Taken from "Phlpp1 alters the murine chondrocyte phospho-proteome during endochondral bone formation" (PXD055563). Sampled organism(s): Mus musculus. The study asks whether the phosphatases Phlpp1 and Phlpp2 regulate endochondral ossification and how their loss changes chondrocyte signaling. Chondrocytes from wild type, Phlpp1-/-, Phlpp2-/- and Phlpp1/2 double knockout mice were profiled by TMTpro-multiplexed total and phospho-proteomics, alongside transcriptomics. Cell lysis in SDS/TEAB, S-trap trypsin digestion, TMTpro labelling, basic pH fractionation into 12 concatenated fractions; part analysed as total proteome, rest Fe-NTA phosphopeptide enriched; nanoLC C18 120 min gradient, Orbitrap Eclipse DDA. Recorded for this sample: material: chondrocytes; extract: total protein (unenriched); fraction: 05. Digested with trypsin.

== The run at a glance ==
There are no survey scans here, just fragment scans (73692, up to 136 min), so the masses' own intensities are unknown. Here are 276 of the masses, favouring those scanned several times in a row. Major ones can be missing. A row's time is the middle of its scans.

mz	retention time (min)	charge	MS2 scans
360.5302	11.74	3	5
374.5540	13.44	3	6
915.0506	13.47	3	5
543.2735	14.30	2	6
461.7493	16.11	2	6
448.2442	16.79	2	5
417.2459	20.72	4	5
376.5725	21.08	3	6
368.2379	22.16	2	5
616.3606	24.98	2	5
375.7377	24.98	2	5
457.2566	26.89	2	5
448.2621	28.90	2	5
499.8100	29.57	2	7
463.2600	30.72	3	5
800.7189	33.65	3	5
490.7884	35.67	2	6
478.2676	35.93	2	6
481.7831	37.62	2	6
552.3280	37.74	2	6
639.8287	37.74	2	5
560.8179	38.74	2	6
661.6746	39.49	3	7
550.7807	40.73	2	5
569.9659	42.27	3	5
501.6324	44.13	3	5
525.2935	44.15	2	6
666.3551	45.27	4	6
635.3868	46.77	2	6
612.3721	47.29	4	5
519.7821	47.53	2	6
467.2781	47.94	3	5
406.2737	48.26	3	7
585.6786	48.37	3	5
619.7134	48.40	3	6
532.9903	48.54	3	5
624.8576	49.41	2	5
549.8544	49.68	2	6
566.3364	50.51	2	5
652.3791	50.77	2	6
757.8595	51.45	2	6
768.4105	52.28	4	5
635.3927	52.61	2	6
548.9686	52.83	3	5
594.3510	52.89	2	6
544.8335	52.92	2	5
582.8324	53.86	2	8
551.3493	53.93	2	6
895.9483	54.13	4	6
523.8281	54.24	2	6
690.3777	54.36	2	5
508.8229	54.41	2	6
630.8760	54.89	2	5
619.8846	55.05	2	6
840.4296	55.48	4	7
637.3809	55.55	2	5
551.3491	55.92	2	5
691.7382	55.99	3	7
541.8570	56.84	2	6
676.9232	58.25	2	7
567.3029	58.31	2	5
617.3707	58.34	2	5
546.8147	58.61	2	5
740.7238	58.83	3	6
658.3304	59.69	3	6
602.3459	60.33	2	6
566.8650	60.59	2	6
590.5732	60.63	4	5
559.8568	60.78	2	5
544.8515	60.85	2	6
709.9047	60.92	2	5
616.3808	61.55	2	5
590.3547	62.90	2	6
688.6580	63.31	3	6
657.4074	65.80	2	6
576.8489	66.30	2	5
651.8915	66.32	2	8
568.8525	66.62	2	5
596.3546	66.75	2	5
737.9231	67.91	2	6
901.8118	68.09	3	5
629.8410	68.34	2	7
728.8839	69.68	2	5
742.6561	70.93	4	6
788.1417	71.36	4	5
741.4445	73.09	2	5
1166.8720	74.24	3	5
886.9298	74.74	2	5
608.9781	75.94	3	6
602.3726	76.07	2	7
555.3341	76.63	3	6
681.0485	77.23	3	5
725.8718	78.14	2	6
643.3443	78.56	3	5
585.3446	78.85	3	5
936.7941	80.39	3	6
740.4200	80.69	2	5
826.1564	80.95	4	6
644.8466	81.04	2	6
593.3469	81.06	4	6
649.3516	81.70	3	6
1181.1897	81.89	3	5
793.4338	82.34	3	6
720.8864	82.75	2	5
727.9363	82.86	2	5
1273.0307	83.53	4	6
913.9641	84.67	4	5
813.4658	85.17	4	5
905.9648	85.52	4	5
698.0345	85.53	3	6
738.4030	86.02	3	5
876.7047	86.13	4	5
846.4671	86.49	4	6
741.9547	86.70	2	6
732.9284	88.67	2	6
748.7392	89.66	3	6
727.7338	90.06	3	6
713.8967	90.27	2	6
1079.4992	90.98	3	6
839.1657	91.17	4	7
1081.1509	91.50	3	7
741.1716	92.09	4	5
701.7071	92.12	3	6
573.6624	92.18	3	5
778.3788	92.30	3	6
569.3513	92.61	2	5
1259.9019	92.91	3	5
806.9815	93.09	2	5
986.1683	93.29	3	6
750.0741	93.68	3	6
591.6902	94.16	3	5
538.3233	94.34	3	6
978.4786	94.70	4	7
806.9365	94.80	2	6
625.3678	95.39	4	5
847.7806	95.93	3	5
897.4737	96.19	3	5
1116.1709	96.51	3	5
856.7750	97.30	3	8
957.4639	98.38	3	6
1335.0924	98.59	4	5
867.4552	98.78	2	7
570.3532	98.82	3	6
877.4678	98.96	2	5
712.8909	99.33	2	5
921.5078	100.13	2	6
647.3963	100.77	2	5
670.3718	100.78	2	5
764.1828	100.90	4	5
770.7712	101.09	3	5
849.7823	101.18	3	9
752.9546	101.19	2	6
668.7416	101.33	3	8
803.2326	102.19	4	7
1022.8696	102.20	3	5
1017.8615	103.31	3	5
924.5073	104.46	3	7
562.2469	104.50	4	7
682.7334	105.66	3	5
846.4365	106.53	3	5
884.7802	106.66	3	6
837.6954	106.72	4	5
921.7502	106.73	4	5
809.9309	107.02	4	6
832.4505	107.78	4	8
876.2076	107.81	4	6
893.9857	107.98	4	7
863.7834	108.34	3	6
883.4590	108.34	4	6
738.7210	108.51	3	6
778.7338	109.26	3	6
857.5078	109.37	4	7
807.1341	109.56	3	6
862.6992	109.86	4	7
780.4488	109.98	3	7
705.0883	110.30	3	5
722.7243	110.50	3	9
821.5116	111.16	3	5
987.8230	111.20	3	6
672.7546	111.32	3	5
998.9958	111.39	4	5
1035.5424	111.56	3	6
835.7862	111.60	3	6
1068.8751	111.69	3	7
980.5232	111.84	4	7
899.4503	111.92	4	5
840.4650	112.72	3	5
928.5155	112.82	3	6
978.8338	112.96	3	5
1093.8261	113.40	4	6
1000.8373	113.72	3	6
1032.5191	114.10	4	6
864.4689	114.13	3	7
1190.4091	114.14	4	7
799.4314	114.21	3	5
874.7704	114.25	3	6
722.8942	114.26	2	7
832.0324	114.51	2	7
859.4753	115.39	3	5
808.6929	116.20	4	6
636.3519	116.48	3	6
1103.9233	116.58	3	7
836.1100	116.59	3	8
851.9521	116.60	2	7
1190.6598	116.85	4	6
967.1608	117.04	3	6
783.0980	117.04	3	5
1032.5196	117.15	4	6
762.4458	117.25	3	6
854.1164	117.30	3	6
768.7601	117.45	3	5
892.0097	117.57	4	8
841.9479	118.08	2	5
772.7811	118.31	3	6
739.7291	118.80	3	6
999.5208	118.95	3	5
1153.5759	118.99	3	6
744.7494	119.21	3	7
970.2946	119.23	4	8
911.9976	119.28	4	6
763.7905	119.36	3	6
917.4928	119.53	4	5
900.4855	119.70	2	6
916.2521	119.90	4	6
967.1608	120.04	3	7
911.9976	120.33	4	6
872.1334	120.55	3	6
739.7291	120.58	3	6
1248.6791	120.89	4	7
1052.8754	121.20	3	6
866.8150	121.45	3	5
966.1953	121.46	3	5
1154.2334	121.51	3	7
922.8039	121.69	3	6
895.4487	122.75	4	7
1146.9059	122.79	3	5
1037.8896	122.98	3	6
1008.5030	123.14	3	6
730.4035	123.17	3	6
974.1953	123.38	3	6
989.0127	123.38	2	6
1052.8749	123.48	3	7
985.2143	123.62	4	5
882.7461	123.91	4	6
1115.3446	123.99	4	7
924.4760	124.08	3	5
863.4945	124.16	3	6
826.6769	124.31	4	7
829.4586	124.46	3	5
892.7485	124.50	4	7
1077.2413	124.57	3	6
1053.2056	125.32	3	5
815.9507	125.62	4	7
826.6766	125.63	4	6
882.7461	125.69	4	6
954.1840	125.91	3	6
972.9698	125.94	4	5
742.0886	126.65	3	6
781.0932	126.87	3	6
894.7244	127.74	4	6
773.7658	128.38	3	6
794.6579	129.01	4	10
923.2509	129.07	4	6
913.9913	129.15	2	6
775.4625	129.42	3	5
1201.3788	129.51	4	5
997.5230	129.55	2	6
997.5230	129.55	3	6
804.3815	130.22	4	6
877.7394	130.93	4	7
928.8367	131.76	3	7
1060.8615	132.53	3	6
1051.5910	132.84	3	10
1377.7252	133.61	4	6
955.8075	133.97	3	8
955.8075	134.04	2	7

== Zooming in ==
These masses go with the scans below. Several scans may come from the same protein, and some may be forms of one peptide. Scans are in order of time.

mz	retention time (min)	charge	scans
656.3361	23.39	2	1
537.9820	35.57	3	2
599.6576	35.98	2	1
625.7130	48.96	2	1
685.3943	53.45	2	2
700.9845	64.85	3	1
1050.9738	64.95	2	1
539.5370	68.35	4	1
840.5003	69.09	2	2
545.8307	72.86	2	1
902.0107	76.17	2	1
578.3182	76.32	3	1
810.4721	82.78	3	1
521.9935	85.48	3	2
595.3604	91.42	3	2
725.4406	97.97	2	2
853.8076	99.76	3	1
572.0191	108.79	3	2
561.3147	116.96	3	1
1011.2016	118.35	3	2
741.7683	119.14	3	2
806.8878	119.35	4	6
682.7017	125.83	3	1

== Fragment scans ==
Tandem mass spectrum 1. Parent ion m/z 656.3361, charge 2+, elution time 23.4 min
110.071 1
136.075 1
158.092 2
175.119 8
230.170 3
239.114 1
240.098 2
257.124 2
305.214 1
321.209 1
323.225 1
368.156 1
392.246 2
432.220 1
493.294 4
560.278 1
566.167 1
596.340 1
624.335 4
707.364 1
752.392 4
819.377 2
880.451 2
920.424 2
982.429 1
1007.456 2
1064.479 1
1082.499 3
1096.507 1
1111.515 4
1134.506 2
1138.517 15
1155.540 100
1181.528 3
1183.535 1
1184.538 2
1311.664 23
Top candidate: (+304.21)-STMQQQER (99%)
Source protein: RB1-inducible coiled-coil protein 1 (Rb1cc1, Q9ESK9)
Peak identities:
y1-NH3: 158.092
y1: 175.119
cleaved tag: 305.214
b1: 392.246
y3: 432.220
b2: 493.294
y4: 560.278
a3: 596.340
b3: 624.335
b4: 752.392
y6: 819.377
b5: 880.451
y7: 920.424
parent: 1311.664

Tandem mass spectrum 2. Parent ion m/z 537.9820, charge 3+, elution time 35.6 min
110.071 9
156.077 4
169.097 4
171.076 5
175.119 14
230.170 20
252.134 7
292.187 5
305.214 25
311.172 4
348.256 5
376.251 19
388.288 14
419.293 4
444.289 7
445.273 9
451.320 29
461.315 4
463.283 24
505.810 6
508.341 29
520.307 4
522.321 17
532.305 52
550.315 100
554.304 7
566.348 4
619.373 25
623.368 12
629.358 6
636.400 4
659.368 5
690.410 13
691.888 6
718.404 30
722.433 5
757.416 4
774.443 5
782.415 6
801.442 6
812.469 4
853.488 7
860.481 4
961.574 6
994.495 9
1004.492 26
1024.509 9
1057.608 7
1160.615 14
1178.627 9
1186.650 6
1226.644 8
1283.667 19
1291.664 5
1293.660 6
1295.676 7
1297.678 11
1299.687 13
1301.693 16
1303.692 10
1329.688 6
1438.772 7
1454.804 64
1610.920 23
Top candidate: (+304.21)-RPGSTSVGDK(+304.21) (90%)
Source protein: Nuclear distribution protein nudE homolog 1 (Nde1, Q9CZA6)
Peak identities:
cleaved tag: 305.214
y1: 451.320
b1: 461.315
parent-NH3³⁺: 532.305
y2: 566.348
y3: 623.368
y4: 722.433

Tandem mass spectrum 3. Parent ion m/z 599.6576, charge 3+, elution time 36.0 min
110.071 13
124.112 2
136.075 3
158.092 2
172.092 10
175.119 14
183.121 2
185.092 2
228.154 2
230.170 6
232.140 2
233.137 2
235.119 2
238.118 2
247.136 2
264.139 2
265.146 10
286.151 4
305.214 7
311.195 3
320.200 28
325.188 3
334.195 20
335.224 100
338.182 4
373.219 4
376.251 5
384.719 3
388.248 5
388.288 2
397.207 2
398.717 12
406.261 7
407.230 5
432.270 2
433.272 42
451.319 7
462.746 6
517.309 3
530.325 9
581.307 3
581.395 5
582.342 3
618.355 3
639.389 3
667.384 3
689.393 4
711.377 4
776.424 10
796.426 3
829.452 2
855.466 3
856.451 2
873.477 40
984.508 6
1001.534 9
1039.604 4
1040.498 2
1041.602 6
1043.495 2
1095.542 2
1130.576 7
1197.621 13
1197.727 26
Top candidate: (+304.21)-AGPHEQPSATTLQR (99%)
Source protein: Protein MTSS 2 (Mtss2, Q6P9S0)
Peak identities:
immonium H: 110.071
y1-NH3: 158.092
y1: 175.119
internal PS: 185.092
internal PH: 235.119
y2-NH3: 286.151
cleaved tag: 305.214
b4-H2O²⁺: 325.188
b4²⁺: 334.195
b1: 376.251
b5²⁺: 398.717
b2: 433.272
b6²⁺: 462.746
y4: 517.309
b3: 530.325
b9-H2O²⁺: 581.307
y5: 618.355
a4: 639.389
b4: 667.384
y6: 689.393
y7: 776.424
b5: 796.426
y8-H2O: 855.466
y8-NH3: 856.451
y8: 873.477
y9-NH3: 984.508
y9: 1001.534
y10: 1130.576

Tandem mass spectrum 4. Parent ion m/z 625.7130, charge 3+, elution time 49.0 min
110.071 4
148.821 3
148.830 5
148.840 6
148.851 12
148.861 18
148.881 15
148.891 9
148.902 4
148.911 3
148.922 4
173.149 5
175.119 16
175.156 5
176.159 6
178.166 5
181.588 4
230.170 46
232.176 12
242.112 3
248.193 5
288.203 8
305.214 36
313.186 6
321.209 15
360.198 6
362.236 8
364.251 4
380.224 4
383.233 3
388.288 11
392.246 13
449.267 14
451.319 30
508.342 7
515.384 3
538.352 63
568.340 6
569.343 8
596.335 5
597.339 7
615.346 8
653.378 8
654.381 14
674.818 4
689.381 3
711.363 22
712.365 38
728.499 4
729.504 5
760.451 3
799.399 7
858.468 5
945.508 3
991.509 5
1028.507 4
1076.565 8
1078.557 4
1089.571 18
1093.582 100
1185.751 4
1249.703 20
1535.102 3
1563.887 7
Top candidate: not identified

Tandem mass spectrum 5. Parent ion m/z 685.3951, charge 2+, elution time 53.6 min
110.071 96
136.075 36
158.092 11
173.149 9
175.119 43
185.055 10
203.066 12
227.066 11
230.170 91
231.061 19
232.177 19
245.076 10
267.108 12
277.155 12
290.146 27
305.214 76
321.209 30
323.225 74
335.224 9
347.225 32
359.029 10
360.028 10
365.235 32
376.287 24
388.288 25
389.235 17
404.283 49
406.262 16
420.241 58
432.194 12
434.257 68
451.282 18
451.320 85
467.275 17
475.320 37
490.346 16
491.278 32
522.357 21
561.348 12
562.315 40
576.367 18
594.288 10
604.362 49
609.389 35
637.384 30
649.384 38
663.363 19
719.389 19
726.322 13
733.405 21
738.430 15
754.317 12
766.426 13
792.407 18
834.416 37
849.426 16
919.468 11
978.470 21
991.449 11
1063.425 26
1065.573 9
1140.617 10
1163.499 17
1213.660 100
Top candidate: (+304.21)-DALEGEK(+304.21) (99%)
Source protein: Structural maintenance of chromosomes protein 4 (Smc4, Q8CG47)
Peak identities:
cleaved tag: 305.214
b1: 420.241
y1: 451.320
b2: 491.278
a3: 576.367
b3: 604.362
y3: 637.384
b4: 733.405
y4: 766.426
b6: 919.468

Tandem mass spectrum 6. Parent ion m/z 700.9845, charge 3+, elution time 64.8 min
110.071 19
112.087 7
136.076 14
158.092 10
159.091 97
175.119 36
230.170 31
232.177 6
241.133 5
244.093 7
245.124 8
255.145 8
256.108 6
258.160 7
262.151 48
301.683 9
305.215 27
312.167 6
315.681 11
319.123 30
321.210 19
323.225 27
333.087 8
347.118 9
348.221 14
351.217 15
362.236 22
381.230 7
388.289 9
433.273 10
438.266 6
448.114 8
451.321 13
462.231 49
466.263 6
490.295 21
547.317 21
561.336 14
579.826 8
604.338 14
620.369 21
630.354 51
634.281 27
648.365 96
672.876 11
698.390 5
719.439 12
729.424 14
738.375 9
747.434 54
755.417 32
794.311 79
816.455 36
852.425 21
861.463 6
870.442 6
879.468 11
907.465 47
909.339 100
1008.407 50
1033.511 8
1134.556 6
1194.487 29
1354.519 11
Top candidate: (+304.21)-GQGTVC(+57.02)WVDC(+57.02)GDAESR (99%)
Source protein: Protein disulfide-isomerase A5 (Pdia5, Q921X9)
Peak identities:
immonium R-NH3: 112.087
y1-NH3: 158.092
immonium W: 159.091
y1: 175.119
internal GDA: 244.093
y2-NH3: 245.124
y2: 262.151
cleaved tag: 305.215
internal C(+57.02)W-CO: 319.123
internal DC(+57.02)G: 333.087
internal C(+57.02)W: 347.118
b1: 362.236
internal DC(+57.02)GD: 448.114
y4: 462.231
b2: 490.295
b3: 547.317
a4: 620.369
b4-H2O: 630.354
y6: 634.281
b4: 648.365
a5: 719.439
b5-H2O: 729.424
b5: 747.434
y7: 794.311
a6: 879.468
b6: 907.465
y8: 909.339
y9: 1008.407
y10: 1194.487
y11: 1354.519

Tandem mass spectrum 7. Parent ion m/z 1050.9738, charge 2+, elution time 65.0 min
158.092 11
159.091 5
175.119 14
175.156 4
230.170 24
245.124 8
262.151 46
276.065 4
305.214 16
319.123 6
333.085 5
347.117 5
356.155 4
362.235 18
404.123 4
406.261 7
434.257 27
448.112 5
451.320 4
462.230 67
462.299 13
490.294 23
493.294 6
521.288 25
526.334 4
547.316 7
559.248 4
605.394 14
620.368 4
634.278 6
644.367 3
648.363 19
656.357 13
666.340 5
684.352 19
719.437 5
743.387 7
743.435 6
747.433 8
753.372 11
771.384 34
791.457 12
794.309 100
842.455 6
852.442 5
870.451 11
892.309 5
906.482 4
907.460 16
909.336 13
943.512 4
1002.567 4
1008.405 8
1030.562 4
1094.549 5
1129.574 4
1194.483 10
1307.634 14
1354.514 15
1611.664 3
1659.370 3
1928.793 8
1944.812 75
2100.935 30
Same neutral mass as scan 6, in a different charge state and at about the same time. Shared peaks include that scan's y2, y4, y6, y7, y8, y9, y10 and y11.
Top candidate: (+304.21)-GQGTVC(+57.02)WVDC(+57.02)GDAESR (99%)
Source protein: Protein disulfide-isomerase A5 (Pdia5, Q921X9)
Peak identities:
y1-NH3: 158.092
immonium W: 159.091
y1: 175.119
y2-NH3: 245.124
y2: 262.151
internal DC(+57.02): 276.065
cleaved tag: 305.214
internal C(+57.02)W-CO: 319.123
internal DC(+57.02)G: 333.085
internal C(+57.02)W: 347.117
b1: 362.235
internal C(+57.02)GDA: 404.123
internal DC(+57.02)GD: 448.112
y4: 462.230
a2: 462.299
b2: 490.294
b3: 547.316
y5-H2O: 559.248
a4: 620.368
y6: 634.278
b4: 648.363
a5: 719.437
b5: 747.433
y7: 794.309
y8-NH3: 892.309
b6: 907.460
y8: 909.336
y9: 1008.405
y10: 1194.483
b9: 1307.634
y11: 1354.514
y14: 1611.664
parent: 2100.935

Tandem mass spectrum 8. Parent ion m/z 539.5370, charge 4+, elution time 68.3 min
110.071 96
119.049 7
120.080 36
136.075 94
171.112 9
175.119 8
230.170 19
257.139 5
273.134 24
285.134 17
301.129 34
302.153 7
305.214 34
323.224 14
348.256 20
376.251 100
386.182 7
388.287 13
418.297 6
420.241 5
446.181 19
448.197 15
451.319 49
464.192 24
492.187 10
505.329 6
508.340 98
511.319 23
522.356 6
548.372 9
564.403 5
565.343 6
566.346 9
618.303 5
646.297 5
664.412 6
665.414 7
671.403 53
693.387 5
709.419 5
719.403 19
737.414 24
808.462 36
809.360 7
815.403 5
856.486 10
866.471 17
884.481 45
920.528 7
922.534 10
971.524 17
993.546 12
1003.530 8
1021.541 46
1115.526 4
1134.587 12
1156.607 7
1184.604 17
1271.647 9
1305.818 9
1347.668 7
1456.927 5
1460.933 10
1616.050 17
Top candidate: (+304.21)-AYPTFHYYHYGK(+304.21) (99%)
Source protein: Protein disulfide-isomerase A5 (Pdia5, Q921X9)
Peak identities:
immonium H: 110.071
immonium F: 120.080
immonium Y: 136.075
internal FH-CO: 257.139
internal HY-CO: 273.134
internal FH: 285.134
internal HY: 301.129
cleaved tag: 305.214
a1: 348.256
b1: 376.251
internal TFH: 386.182
internal FHY: 448.197
y1: 451.319
internal HYY: 464.192
y2: 508.340
a2: 511.319
internal PTFHY: 646.297
y3: 671.403
a4: 709.419
b4-H2O: 719.403
b4: 737.414
y4: 808.462
internal PTFHYY: 809.360
a5: 856.486
b5-H2O: 866.471
b5: 884.481
y5: 971.524
a6: 993.546
b6-H2O: 1003.530
b6: 1021.541
y6: 1134.587
a7: 1156.607
b7: 1184.604
y7: 1271.647
b8: 1347.668

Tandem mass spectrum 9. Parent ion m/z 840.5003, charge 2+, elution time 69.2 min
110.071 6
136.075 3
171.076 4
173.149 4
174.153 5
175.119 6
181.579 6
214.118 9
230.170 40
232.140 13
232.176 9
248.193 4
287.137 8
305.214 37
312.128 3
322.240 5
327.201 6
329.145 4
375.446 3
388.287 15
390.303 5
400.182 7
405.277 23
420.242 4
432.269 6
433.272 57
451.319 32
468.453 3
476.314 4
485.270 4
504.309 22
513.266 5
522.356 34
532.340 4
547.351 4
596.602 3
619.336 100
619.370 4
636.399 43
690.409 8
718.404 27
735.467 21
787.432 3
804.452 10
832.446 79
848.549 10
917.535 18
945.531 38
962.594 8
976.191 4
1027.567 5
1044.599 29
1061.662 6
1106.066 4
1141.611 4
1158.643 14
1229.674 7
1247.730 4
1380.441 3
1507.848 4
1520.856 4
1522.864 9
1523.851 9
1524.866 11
Top candidate: (+304.21)-QADVNLVNAK(+304.21) (99%)
Source protein: D-3-phosphoglycerate dehydrogenase (Phgdh, Q61753)
Peak identities:
internal VN: 214.118
cleaved tag: 305.214
internal VNL: 327.201
internal DVN: 329.145
internal ADVN: 400.182
a1: 405.277
b1: 433.272
y1: 451.319
a2: 476.314
b2: 504.309
y2: 522.356
b3: 619.336
y3-NH3: 619.370
y3: 636.399
a4: 690.409
b4: 718.404
y4: 735.467
a5: 804.452
b5: 832.446
y5: 848.549
a6: 917.535
b6: 945.531
y6: 962.594
b7-NH3: 1027.567
b7: 1044.599
y7: 1061.662
b8-NH3: 1141.611
b8: 1158.643
b9: 1229.674
y9: 1247.730

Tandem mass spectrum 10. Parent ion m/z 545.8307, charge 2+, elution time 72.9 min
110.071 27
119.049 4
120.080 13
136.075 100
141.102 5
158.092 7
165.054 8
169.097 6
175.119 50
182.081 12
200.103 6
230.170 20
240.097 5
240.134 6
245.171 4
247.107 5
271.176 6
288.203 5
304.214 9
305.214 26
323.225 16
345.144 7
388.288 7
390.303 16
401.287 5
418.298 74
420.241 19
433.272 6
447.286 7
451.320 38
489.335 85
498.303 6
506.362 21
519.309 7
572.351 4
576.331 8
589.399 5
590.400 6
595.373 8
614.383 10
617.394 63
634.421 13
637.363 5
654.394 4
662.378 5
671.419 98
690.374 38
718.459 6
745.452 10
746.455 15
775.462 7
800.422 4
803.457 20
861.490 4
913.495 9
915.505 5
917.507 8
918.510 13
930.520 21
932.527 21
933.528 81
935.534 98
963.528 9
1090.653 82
Top candidate: (+304.21)-DVGNLLR (99%)
Source protein: Structural maintenance of chromosomes protein 4 (Smc4, Q8CG47)
Peak identities:
y1-NH3: 158.092
y1: 175.119
y2-NH3: 271.176
y2: 288.203
cleaved tag: 305.214
y3: 401.287
b1: 420.241
y4-NH3: 498.303
b2: 519.309
y5: 572.351
b3: 576.331
y6-NH3: 654.394
a4: 662.378
y6: 671.419
b4: 690.374
a5: 775.462
b5: 803.457
parent: 1090.653

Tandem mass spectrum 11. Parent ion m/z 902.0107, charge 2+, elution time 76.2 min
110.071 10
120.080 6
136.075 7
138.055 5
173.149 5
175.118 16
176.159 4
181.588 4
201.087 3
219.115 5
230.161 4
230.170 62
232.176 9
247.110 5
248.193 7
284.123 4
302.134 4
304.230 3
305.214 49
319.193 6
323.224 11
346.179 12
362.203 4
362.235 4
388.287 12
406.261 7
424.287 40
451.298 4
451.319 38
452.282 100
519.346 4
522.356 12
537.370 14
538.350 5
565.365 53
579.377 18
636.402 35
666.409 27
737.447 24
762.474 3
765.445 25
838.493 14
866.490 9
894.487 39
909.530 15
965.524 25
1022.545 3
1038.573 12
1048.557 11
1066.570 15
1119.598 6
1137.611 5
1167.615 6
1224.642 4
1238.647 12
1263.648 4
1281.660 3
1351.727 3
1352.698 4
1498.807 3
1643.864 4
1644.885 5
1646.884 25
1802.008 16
Top candidate: (+304.21)-FIAEEATASGAK(+304.21) (99%)
Source protein: Inositol monophosphatase 2 (Impa2, Q91UZ5)
Peak identities:
immonium F: 120.080
internal AE: 201.087
internal EAT-H2O: 284.123
internal EAT: 302.134
cleaved tag: 305.214
a1: 424.287
y1: 451.319
b1: 452.282
y2: 522.356
a2: 537.370
b2: 565.365
y3: 579.377
b3: 636.402
y4: 666.409
y5: 737.447
b4: 765.445
y6: 838.493
a5: 866.490
b5: 894.487
y7: 909.530
b6: 965.524
y8: 1038.573
b7-H2O: 1048.557
b7: 1066.570
b8-H2O: 1119.598
b8: 1137.611
y9: 1167.615
b9: 1224.642
y10: 1238.647
b10-H2O: 1263.648
b10: 1281.660
y11: 1351.727
b11: 1352.698

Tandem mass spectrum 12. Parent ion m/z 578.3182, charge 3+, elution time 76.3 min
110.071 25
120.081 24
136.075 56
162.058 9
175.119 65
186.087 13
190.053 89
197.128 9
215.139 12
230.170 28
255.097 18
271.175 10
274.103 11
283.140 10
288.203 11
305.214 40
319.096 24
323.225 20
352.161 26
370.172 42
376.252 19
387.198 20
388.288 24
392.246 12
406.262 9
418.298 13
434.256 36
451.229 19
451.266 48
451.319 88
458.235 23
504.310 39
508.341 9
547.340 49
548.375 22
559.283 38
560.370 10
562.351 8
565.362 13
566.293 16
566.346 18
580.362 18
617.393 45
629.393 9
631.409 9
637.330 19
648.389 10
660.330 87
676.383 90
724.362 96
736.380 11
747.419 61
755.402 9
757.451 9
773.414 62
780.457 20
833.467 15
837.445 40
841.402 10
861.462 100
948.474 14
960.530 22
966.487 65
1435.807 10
Top candidate: (+304.21)-ELEANVLTTAPDR (99%)
Source protein: Structural maintenance of chromosomes protein 4 (Smc4, Q8CG47)
Peak identities:
y1: 175.119
cleaved tag: 305.214
y3-NH3: 370.172
y3: 387.198
a1: 406.262
b1: 434.256
y4: 458.235
b2: 547.340
y5: 559.283
a3: 648.389
y6: 660.330
b3: 676.383
b4: 747.419
y7-H2O: 755.402
y7: 773.414
a5: 833.467
b5: 861.462
b6: 960.530

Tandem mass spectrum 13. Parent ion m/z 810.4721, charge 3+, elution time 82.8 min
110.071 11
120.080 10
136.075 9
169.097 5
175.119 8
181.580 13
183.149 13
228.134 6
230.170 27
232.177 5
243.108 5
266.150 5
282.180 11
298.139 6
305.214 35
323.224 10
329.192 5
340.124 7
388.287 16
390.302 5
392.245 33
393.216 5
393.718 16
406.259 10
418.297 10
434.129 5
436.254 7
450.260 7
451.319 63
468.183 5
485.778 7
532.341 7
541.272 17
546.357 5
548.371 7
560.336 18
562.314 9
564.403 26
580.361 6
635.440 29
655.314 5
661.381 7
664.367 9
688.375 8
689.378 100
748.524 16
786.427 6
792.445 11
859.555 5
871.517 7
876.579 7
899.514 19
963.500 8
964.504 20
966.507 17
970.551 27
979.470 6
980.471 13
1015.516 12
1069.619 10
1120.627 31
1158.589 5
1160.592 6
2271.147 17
Top candidate: (+304.21)-SPAEPIAVQNNQQLALK(+304.21) (99%)
Source protein: Integrator complex subunit 7 (Ints7, Q7TQK1)
Peak identities:
internal PA: 169.097
internal VQ: 228.134
internal QN: 243.108
internal PIA: 282.180
internal PAE: 298.139
cleaved tag: 305.214
b1: 392.245
y1: 451.319
a3: 532.341
b3: 560.336
y2: 564.403
y3: 635.440
a4: 661.381
b4: 689.378
y4: 748.524
b5: 786.427
y5-NH3: 859.555
a6: 871.517
y5: 876.579
b6: 899.514
b7: 970.551
b8: 1069.619

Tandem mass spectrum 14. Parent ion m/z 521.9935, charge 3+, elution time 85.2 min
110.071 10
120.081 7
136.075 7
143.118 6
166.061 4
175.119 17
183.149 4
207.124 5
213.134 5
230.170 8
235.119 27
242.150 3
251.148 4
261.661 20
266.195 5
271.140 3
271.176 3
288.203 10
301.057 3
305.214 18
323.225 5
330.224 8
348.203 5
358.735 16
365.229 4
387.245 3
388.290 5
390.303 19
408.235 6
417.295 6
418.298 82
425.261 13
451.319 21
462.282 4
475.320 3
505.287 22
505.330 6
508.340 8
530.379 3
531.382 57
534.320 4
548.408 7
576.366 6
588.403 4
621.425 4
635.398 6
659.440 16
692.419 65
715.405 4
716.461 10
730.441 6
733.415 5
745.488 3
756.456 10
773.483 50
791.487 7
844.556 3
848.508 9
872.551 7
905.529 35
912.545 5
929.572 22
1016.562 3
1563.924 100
Top candidate: (+304.21)-ILQGGVGIPHIR (99%)
Source protein: Isoform 2 of Casein kinase I isoform alpha (Csnk1a1, Q8BK63-2) (or a close relative)
Peak identities:
immonium H: 110.071
y1: 175.119
internal PH-CO: 207.124
y3²⁺: 213.134
internal PH: 235.119
internal LQ: 242.150
internal HI: 251.148
y4²⁺: 261.661
internal GGVG: 271.140
y2-NH3: 271.176
y2: 288.203
cleaved tag: 305.214
internal IPH: 348.203
a1: 390.303
y3-NH3: 408.235
b1: 418.298
y3: 425.261
y4-NH3: 505.287
b2: 531.382
y5: 635.398
b3: 659.440
y6: 692.419
b4: 716.461
a5: 745.488
b5-NH3: 756.456
b5: 773.483
y7: 791.487
a6: 844.556
y8: 848.508
b6: 872.551
y9: 905.529
b7-NH3: 912.545
b7: 929.572
y10-NH3: 1016.562

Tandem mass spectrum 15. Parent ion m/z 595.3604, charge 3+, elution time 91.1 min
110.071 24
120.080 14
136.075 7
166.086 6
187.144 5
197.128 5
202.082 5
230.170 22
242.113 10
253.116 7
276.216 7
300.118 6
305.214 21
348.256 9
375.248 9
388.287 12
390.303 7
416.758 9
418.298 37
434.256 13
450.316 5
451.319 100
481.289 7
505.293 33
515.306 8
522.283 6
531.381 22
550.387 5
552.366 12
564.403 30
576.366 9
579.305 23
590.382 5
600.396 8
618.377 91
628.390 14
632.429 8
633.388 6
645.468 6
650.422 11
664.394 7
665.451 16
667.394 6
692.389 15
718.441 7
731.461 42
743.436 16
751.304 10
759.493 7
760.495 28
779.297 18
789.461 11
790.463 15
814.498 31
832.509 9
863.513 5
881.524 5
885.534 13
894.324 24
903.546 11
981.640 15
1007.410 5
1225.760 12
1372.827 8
Top candidate: (+304.21)-EALITASETLK(+304.21) (99%)
Source protein: Structural maintenance of chromosomes protein 4 (Smc4, Q8CG47)
Peak identities:
cleaved tag: 305.214
b1: 434.256
y1: 451.319
b2: 505.293
y2: 564.403
a3: 590.382
b3: 618.377
y3: 665.451
y10-NH3²⁺: 667.394
b4: 731.461
b5-H2O: 814.498
b5: 832.509
y5-H2O: 863.513
y5: 881.524
b6-H2O: 885.534
b6: 903.546

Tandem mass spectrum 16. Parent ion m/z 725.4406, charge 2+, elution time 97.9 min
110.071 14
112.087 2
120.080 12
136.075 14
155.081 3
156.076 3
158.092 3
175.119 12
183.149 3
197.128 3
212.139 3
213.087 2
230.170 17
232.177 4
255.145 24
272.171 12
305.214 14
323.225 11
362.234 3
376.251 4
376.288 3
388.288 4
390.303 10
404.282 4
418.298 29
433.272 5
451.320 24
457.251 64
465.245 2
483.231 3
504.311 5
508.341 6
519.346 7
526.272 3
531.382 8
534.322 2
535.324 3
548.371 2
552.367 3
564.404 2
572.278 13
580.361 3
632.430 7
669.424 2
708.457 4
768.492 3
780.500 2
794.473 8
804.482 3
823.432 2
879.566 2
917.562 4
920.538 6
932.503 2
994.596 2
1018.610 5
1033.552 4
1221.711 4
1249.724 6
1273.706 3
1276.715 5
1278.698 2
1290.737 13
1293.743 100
Top candidate: (+304.21)-QTLFITGLPR (90%)
Source protein: Mechanosensitive cation channel TMEM63A (Tmem63a, Q91YT8)
Peak identities:
immonium R-NH3: 112.087
immonium F: 120.080
y1-NH3: 158.092
y1: 175.119
y2-NH3: 255.145
y2: 272.171
cleaved tag: 305.214
b1: 433.272
b2: 534.322
b4: 794.473

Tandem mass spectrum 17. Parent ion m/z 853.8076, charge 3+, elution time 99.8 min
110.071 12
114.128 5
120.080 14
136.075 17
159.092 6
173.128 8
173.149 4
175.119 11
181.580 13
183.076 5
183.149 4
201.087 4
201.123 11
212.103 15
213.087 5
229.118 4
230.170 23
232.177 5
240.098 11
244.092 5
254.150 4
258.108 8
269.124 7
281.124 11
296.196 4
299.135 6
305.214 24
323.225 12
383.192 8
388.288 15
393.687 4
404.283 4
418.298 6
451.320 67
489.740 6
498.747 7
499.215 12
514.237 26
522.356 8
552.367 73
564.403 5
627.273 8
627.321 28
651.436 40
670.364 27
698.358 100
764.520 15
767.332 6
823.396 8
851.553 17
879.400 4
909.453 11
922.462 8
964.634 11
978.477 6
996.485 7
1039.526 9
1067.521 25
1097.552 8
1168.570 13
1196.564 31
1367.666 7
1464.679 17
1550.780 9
Top candidate: RNQDLAPNSAEQASILSLVTK(+304.21) (99%)
Source protein: Interleukin enhancer-binding factor 2 (Ilf2, Q9CXY6)
Peak identities:
internal SI-CO: 173.128
internal AE-H2O: 183.076
internal AE: 201.087
internal SI: 201.123
internal PN: 212.103
internal DL: 229.118
internal EQ-H2O: 240.098
internal QD: 244.092
internal EQ: 258.108
internal PNS-H2O: 281.124
internal PNS: 299.135
cleaved tag: 305.214
y1: 451.320
b9-H2O²⁺: 489.740
b9²⁺: 498.747
internal PNSAE: 499.215
b4: 514.237
y2: 552.367
internal PNSAEQ: 627.273
b5: 627.321
y3: 651.436
a6: 670.364
b6: 698.358
y4: 764.520
y5: 851.553
b8: 909.453
y6: 964.634
b9-H2O: 978.477
b9: 996.485
a10: 1039.526
b10: 1067.521
a11: 1168.570
b11: 1196.564
b14-H2O: 1464.679

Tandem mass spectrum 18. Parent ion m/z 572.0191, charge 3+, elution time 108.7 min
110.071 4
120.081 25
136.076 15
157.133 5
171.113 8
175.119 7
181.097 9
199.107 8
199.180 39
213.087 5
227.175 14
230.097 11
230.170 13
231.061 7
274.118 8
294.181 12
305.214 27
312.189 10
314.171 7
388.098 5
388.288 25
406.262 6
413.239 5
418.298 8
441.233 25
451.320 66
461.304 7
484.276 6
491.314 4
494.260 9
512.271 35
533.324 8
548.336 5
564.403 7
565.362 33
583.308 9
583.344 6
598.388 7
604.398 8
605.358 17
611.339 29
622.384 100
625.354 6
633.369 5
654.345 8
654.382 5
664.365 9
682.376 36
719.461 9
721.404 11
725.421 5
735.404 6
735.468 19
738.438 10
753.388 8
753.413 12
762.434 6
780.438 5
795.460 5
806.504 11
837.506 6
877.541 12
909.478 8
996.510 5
Top candidate: ILPTLEAVAALGNK(+304.21) (99%)
Source protein: Interleukin enhancer-binding factor 2 (Ilf2, Q9CXY6)
Peak identities:
a2: 199.180
b2: 227.175
internal LPT-H2O: 294.181
cleaved tag: 305.214
internal LPT: 312.189
internal LEA: 314.171
internal LEAV: 413.239
internal PTLE: 441.233
y1: 451.320
internal PTLEA: 512.271
y2-NH3: 548.336
y2: 565.362
y3-NH3: 605.358
internal PTLEAV: 611.339
y3: 622.384
y4: 735.468
b7: 738.438
y5: 806.504
b8: 837.506
y6: 877.541

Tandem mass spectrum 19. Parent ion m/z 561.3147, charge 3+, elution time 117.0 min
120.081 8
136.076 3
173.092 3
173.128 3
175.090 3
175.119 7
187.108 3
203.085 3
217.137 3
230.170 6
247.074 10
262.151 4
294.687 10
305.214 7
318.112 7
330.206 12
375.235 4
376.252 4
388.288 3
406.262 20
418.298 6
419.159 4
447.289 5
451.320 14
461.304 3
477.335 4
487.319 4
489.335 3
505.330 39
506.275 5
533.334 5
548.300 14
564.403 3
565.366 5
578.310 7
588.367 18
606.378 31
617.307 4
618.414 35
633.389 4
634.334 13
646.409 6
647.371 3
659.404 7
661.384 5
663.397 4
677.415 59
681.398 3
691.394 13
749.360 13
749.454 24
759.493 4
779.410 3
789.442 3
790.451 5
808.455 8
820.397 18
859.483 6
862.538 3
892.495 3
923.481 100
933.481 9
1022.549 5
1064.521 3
Top candidate: (+304.21)-TVLMLADQMISR (99%)
Source protein: Isoform 2 of Casein kinase I isoform alpha (Csnk1a1, Q8BK63-2) (or a close relative)
Peak identities:
y1: 175.119
y2: 262.151
cleaved tag: 305.214
y3: 375.235
b1: 406.262
a2: 477.335
b2-H2O: 487.319
b2: 505.330
y4: 506.275
y5-NH3: 617.307
b3: 618.414
y5: 634.334
y6: 749.360
b4: 749.454
y7: 820.397
b5: 862.538
y8: 933.481
y9: 1064.521

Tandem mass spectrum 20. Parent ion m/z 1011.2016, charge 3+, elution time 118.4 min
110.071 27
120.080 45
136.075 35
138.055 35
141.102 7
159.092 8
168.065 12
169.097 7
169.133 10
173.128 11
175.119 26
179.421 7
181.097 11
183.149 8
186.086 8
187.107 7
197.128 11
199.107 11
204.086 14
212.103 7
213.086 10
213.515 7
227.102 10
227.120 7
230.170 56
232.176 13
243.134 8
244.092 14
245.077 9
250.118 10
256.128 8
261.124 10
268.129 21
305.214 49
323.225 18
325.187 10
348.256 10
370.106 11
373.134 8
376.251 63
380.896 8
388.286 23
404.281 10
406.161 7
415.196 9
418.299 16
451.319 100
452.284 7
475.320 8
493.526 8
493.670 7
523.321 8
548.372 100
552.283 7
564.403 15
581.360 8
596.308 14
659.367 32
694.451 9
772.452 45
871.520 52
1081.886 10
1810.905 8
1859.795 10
Top candidate: unassigned

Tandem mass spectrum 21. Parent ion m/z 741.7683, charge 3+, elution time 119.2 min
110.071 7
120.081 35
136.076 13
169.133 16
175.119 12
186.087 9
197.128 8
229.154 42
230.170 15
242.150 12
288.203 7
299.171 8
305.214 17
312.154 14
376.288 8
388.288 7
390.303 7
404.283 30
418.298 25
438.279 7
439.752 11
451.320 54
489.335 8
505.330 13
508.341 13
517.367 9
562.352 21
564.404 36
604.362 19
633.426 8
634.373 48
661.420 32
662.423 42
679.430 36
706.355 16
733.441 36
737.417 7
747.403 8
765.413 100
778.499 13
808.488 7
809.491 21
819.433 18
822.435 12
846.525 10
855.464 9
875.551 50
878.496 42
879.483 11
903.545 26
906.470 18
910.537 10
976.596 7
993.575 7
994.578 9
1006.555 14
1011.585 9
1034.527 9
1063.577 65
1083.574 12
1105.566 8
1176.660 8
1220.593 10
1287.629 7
Top candidate: (+304.21)-ISEMIQGLATPVDLK(+304.21) (99%)
Source protein: Integrator complex subunit 7 (Ints7, Q7TQK1)
Peak identities:
internal PV-CO: 169.133
internal QG: 186.087
internal PV: 197.128
internal IQ: 242.150
internal IQG: 299.171
cleaved tag: 305.214
internal PVD: 312.154
a1: 390.303
b1: 418.298
y5²⁺: 438.279
y1: 451.320
b2: 505.330
y2: 564.404
b3: 634.373
y3-H2O: 661.420
y3: 679.430
a4: 737.417
b4-H2O: 747.403
b4: 765.413
y4: 778.499
y5: 875.551
b5: 878.496
y6: 976.596
b6: 1006.555
b7: 1063.577
b8: 1176.660

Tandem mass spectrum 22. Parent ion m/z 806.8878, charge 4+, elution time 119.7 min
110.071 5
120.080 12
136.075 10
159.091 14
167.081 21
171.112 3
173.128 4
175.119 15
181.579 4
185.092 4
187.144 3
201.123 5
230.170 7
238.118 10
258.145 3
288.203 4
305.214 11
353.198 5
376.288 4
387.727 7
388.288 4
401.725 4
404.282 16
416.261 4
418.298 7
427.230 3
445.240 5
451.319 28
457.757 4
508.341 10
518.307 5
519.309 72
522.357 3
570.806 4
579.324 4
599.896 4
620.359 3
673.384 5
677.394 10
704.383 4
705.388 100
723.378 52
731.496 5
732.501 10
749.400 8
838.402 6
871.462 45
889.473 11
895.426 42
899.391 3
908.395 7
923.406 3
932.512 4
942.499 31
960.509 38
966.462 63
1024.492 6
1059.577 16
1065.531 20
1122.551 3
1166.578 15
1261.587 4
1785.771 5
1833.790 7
Top candidate: no reliable match

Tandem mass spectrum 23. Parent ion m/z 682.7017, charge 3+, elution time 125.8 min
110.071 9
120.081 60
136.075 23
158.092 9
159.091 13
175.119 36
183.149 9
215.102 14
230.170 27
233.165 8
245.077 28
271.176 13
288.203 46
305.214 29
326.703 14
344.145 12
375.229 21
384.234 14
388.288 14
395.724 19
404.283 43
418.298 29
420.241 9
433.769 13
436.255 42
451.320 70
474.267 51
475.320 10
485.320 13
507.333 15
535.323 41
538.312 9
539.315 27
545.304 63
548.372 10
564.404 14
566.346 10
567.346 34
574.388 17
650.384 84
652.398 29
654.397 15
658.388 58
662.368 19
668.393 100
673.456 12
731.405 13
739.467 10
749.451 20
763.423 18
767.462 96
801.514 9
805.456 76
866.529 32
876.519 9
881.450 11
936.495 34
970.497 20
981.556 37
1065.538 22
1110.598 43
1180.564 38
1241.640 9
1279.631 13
Top candidate: (+304.21)-VYTVVDEMFLAGEIR (99%)
Source protein: AP-2 complex subunit sigma (Ap2s1, P62743)
Peak identities:
immonium F: 120.081
immonium Y: 136.075
y1-NH3: 158.092
y1: 175.119
internal VD: 215.102
internal DE: 245.077
y2-NH3: 271.176
y2: 288.203
cleaved tag: 305.214
internal VDE: 344.145
b1: 404.283
y4: 474.267
y5: 545.304
b2: 567.346
b3-H2O: 650.384
y6: 658.388
b3: 668.393
a4: 739.467
b4-H2O: 749.451
b4: 767.462
y7: 805.456
b5: 866.529
y8: 936.495
b6: 981.556
y9: 1065.538
b7: 1110.598
y10: 1180.564
b8: 1241.640
y11: 1279.631

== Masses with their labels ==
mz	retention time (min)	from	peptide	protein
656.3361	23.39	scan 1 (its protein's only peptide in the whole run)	(+304.21)-STMQQQER	Rb1cc1 (rests on one peptide)
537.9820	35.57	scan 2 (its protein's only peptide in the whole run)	(+304.21)-RPGSTSVGDK(+304.21)	Nde1 (rests on one peptide)
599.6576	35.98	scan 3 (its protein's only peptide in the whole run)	(+304.21)-AGPHEQPSATTLQR	Mtss2 (rests on one peptide)
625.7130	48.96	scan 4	unknown	-
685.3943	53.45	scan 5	(+304.21)-DALEGEK(+304.21)	Smc4
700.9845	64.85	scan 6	(+304.21)-GQGTVC(+57.02)WVDC(+57.02)GDAESR	Pdia5
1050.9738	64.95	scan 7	(+304.21)-GQGTVC(+57.02)WVDC(+57.02)GDAESR	Pdia5
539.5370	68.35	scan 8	(+304.21)-AYPTFHYYHYGK(+304.21)	Pdia5
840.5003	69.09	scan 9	(+304.21)-QADVNLVNAK(+304.21)	Phgdh
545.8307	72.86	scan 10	(+304.21)-DVGNLLR	Smc4
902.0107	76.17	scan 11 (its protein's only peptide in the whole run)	(+304.21)-FIAEEATASGAK(+304.21)	Impa2 (rests on one peptide)
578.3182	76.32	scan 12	(+304.21)-ELEANVLTTAPDR	Smc4
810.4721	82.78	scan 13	(+304.21)-SPAEPIAVQNNQQLALK(+304.21)	Ints7
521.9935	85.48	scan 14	(+304.21)-ILQGGVGIPHIR	Csnk1a1 (or a close relative)
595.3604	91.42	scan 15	(+304.21)-EALITASETLK(+304.21)	Smc4
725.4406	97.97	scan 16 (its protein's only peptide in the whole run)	(+304.21)-QTLFITGLPR	Tmem63a (rests on one peptide)
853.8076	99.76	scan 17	RNQDLAPNSAEQASILSLVTK(+304.21)	Ilf2
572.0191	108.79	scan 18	ILPTLEAVAALGNK(+304.21)	Ilf2
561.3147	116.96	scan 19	(+304.21)-TVLMLADQMISR	Csnk1a1 (or a close relative)
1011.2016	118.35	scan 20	unknown	-
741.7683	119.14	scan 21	(+304.21)-ISEMIQGLATPVDLK(+304.21)	Ints7
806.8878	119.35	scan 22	unknown	-
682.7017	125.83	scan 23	(+304.21)-VYTVVDEMFLAGEIR	Ap2s1

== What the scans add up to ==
- Scans 5, 10, 12 and 15: 4 peptides of Structural maintenance of chromosomes protein 4 (Smc4, Q8CG47). These scans cover residues 206-212, 294-300, 523-533 and 839-851 of its 1286 residues.
- Scans 6, 7 and 8: 2 peptides of Protein disulfide-isomerase A5 (Pdia5, Q921X9). These scans cover residues 74-89 and 470-481 of its 517 residues.
- Scans 13 and 21: 2 peptides of Integrator complex subunit 7 (Ints7, Q7TQK1). These scans cover residues 180-194 and 814-830 of its 966 residues.
- Scans 14 and 19: 2 peptides of Isoform 2 of Casein kinase I isoform alpha (Csnk1a1, Q8BK63-2). These scans cover residues 66-77 and 112-123 of its 325 residues. Each could also come from a close relative.
- Scans 17 and 18: 2 peptides of Interleukin enhancer-binding factor 2 (Ilf2, Q9CXY6). These scans cover residues 60-80 and 128-141 of its 390 residues.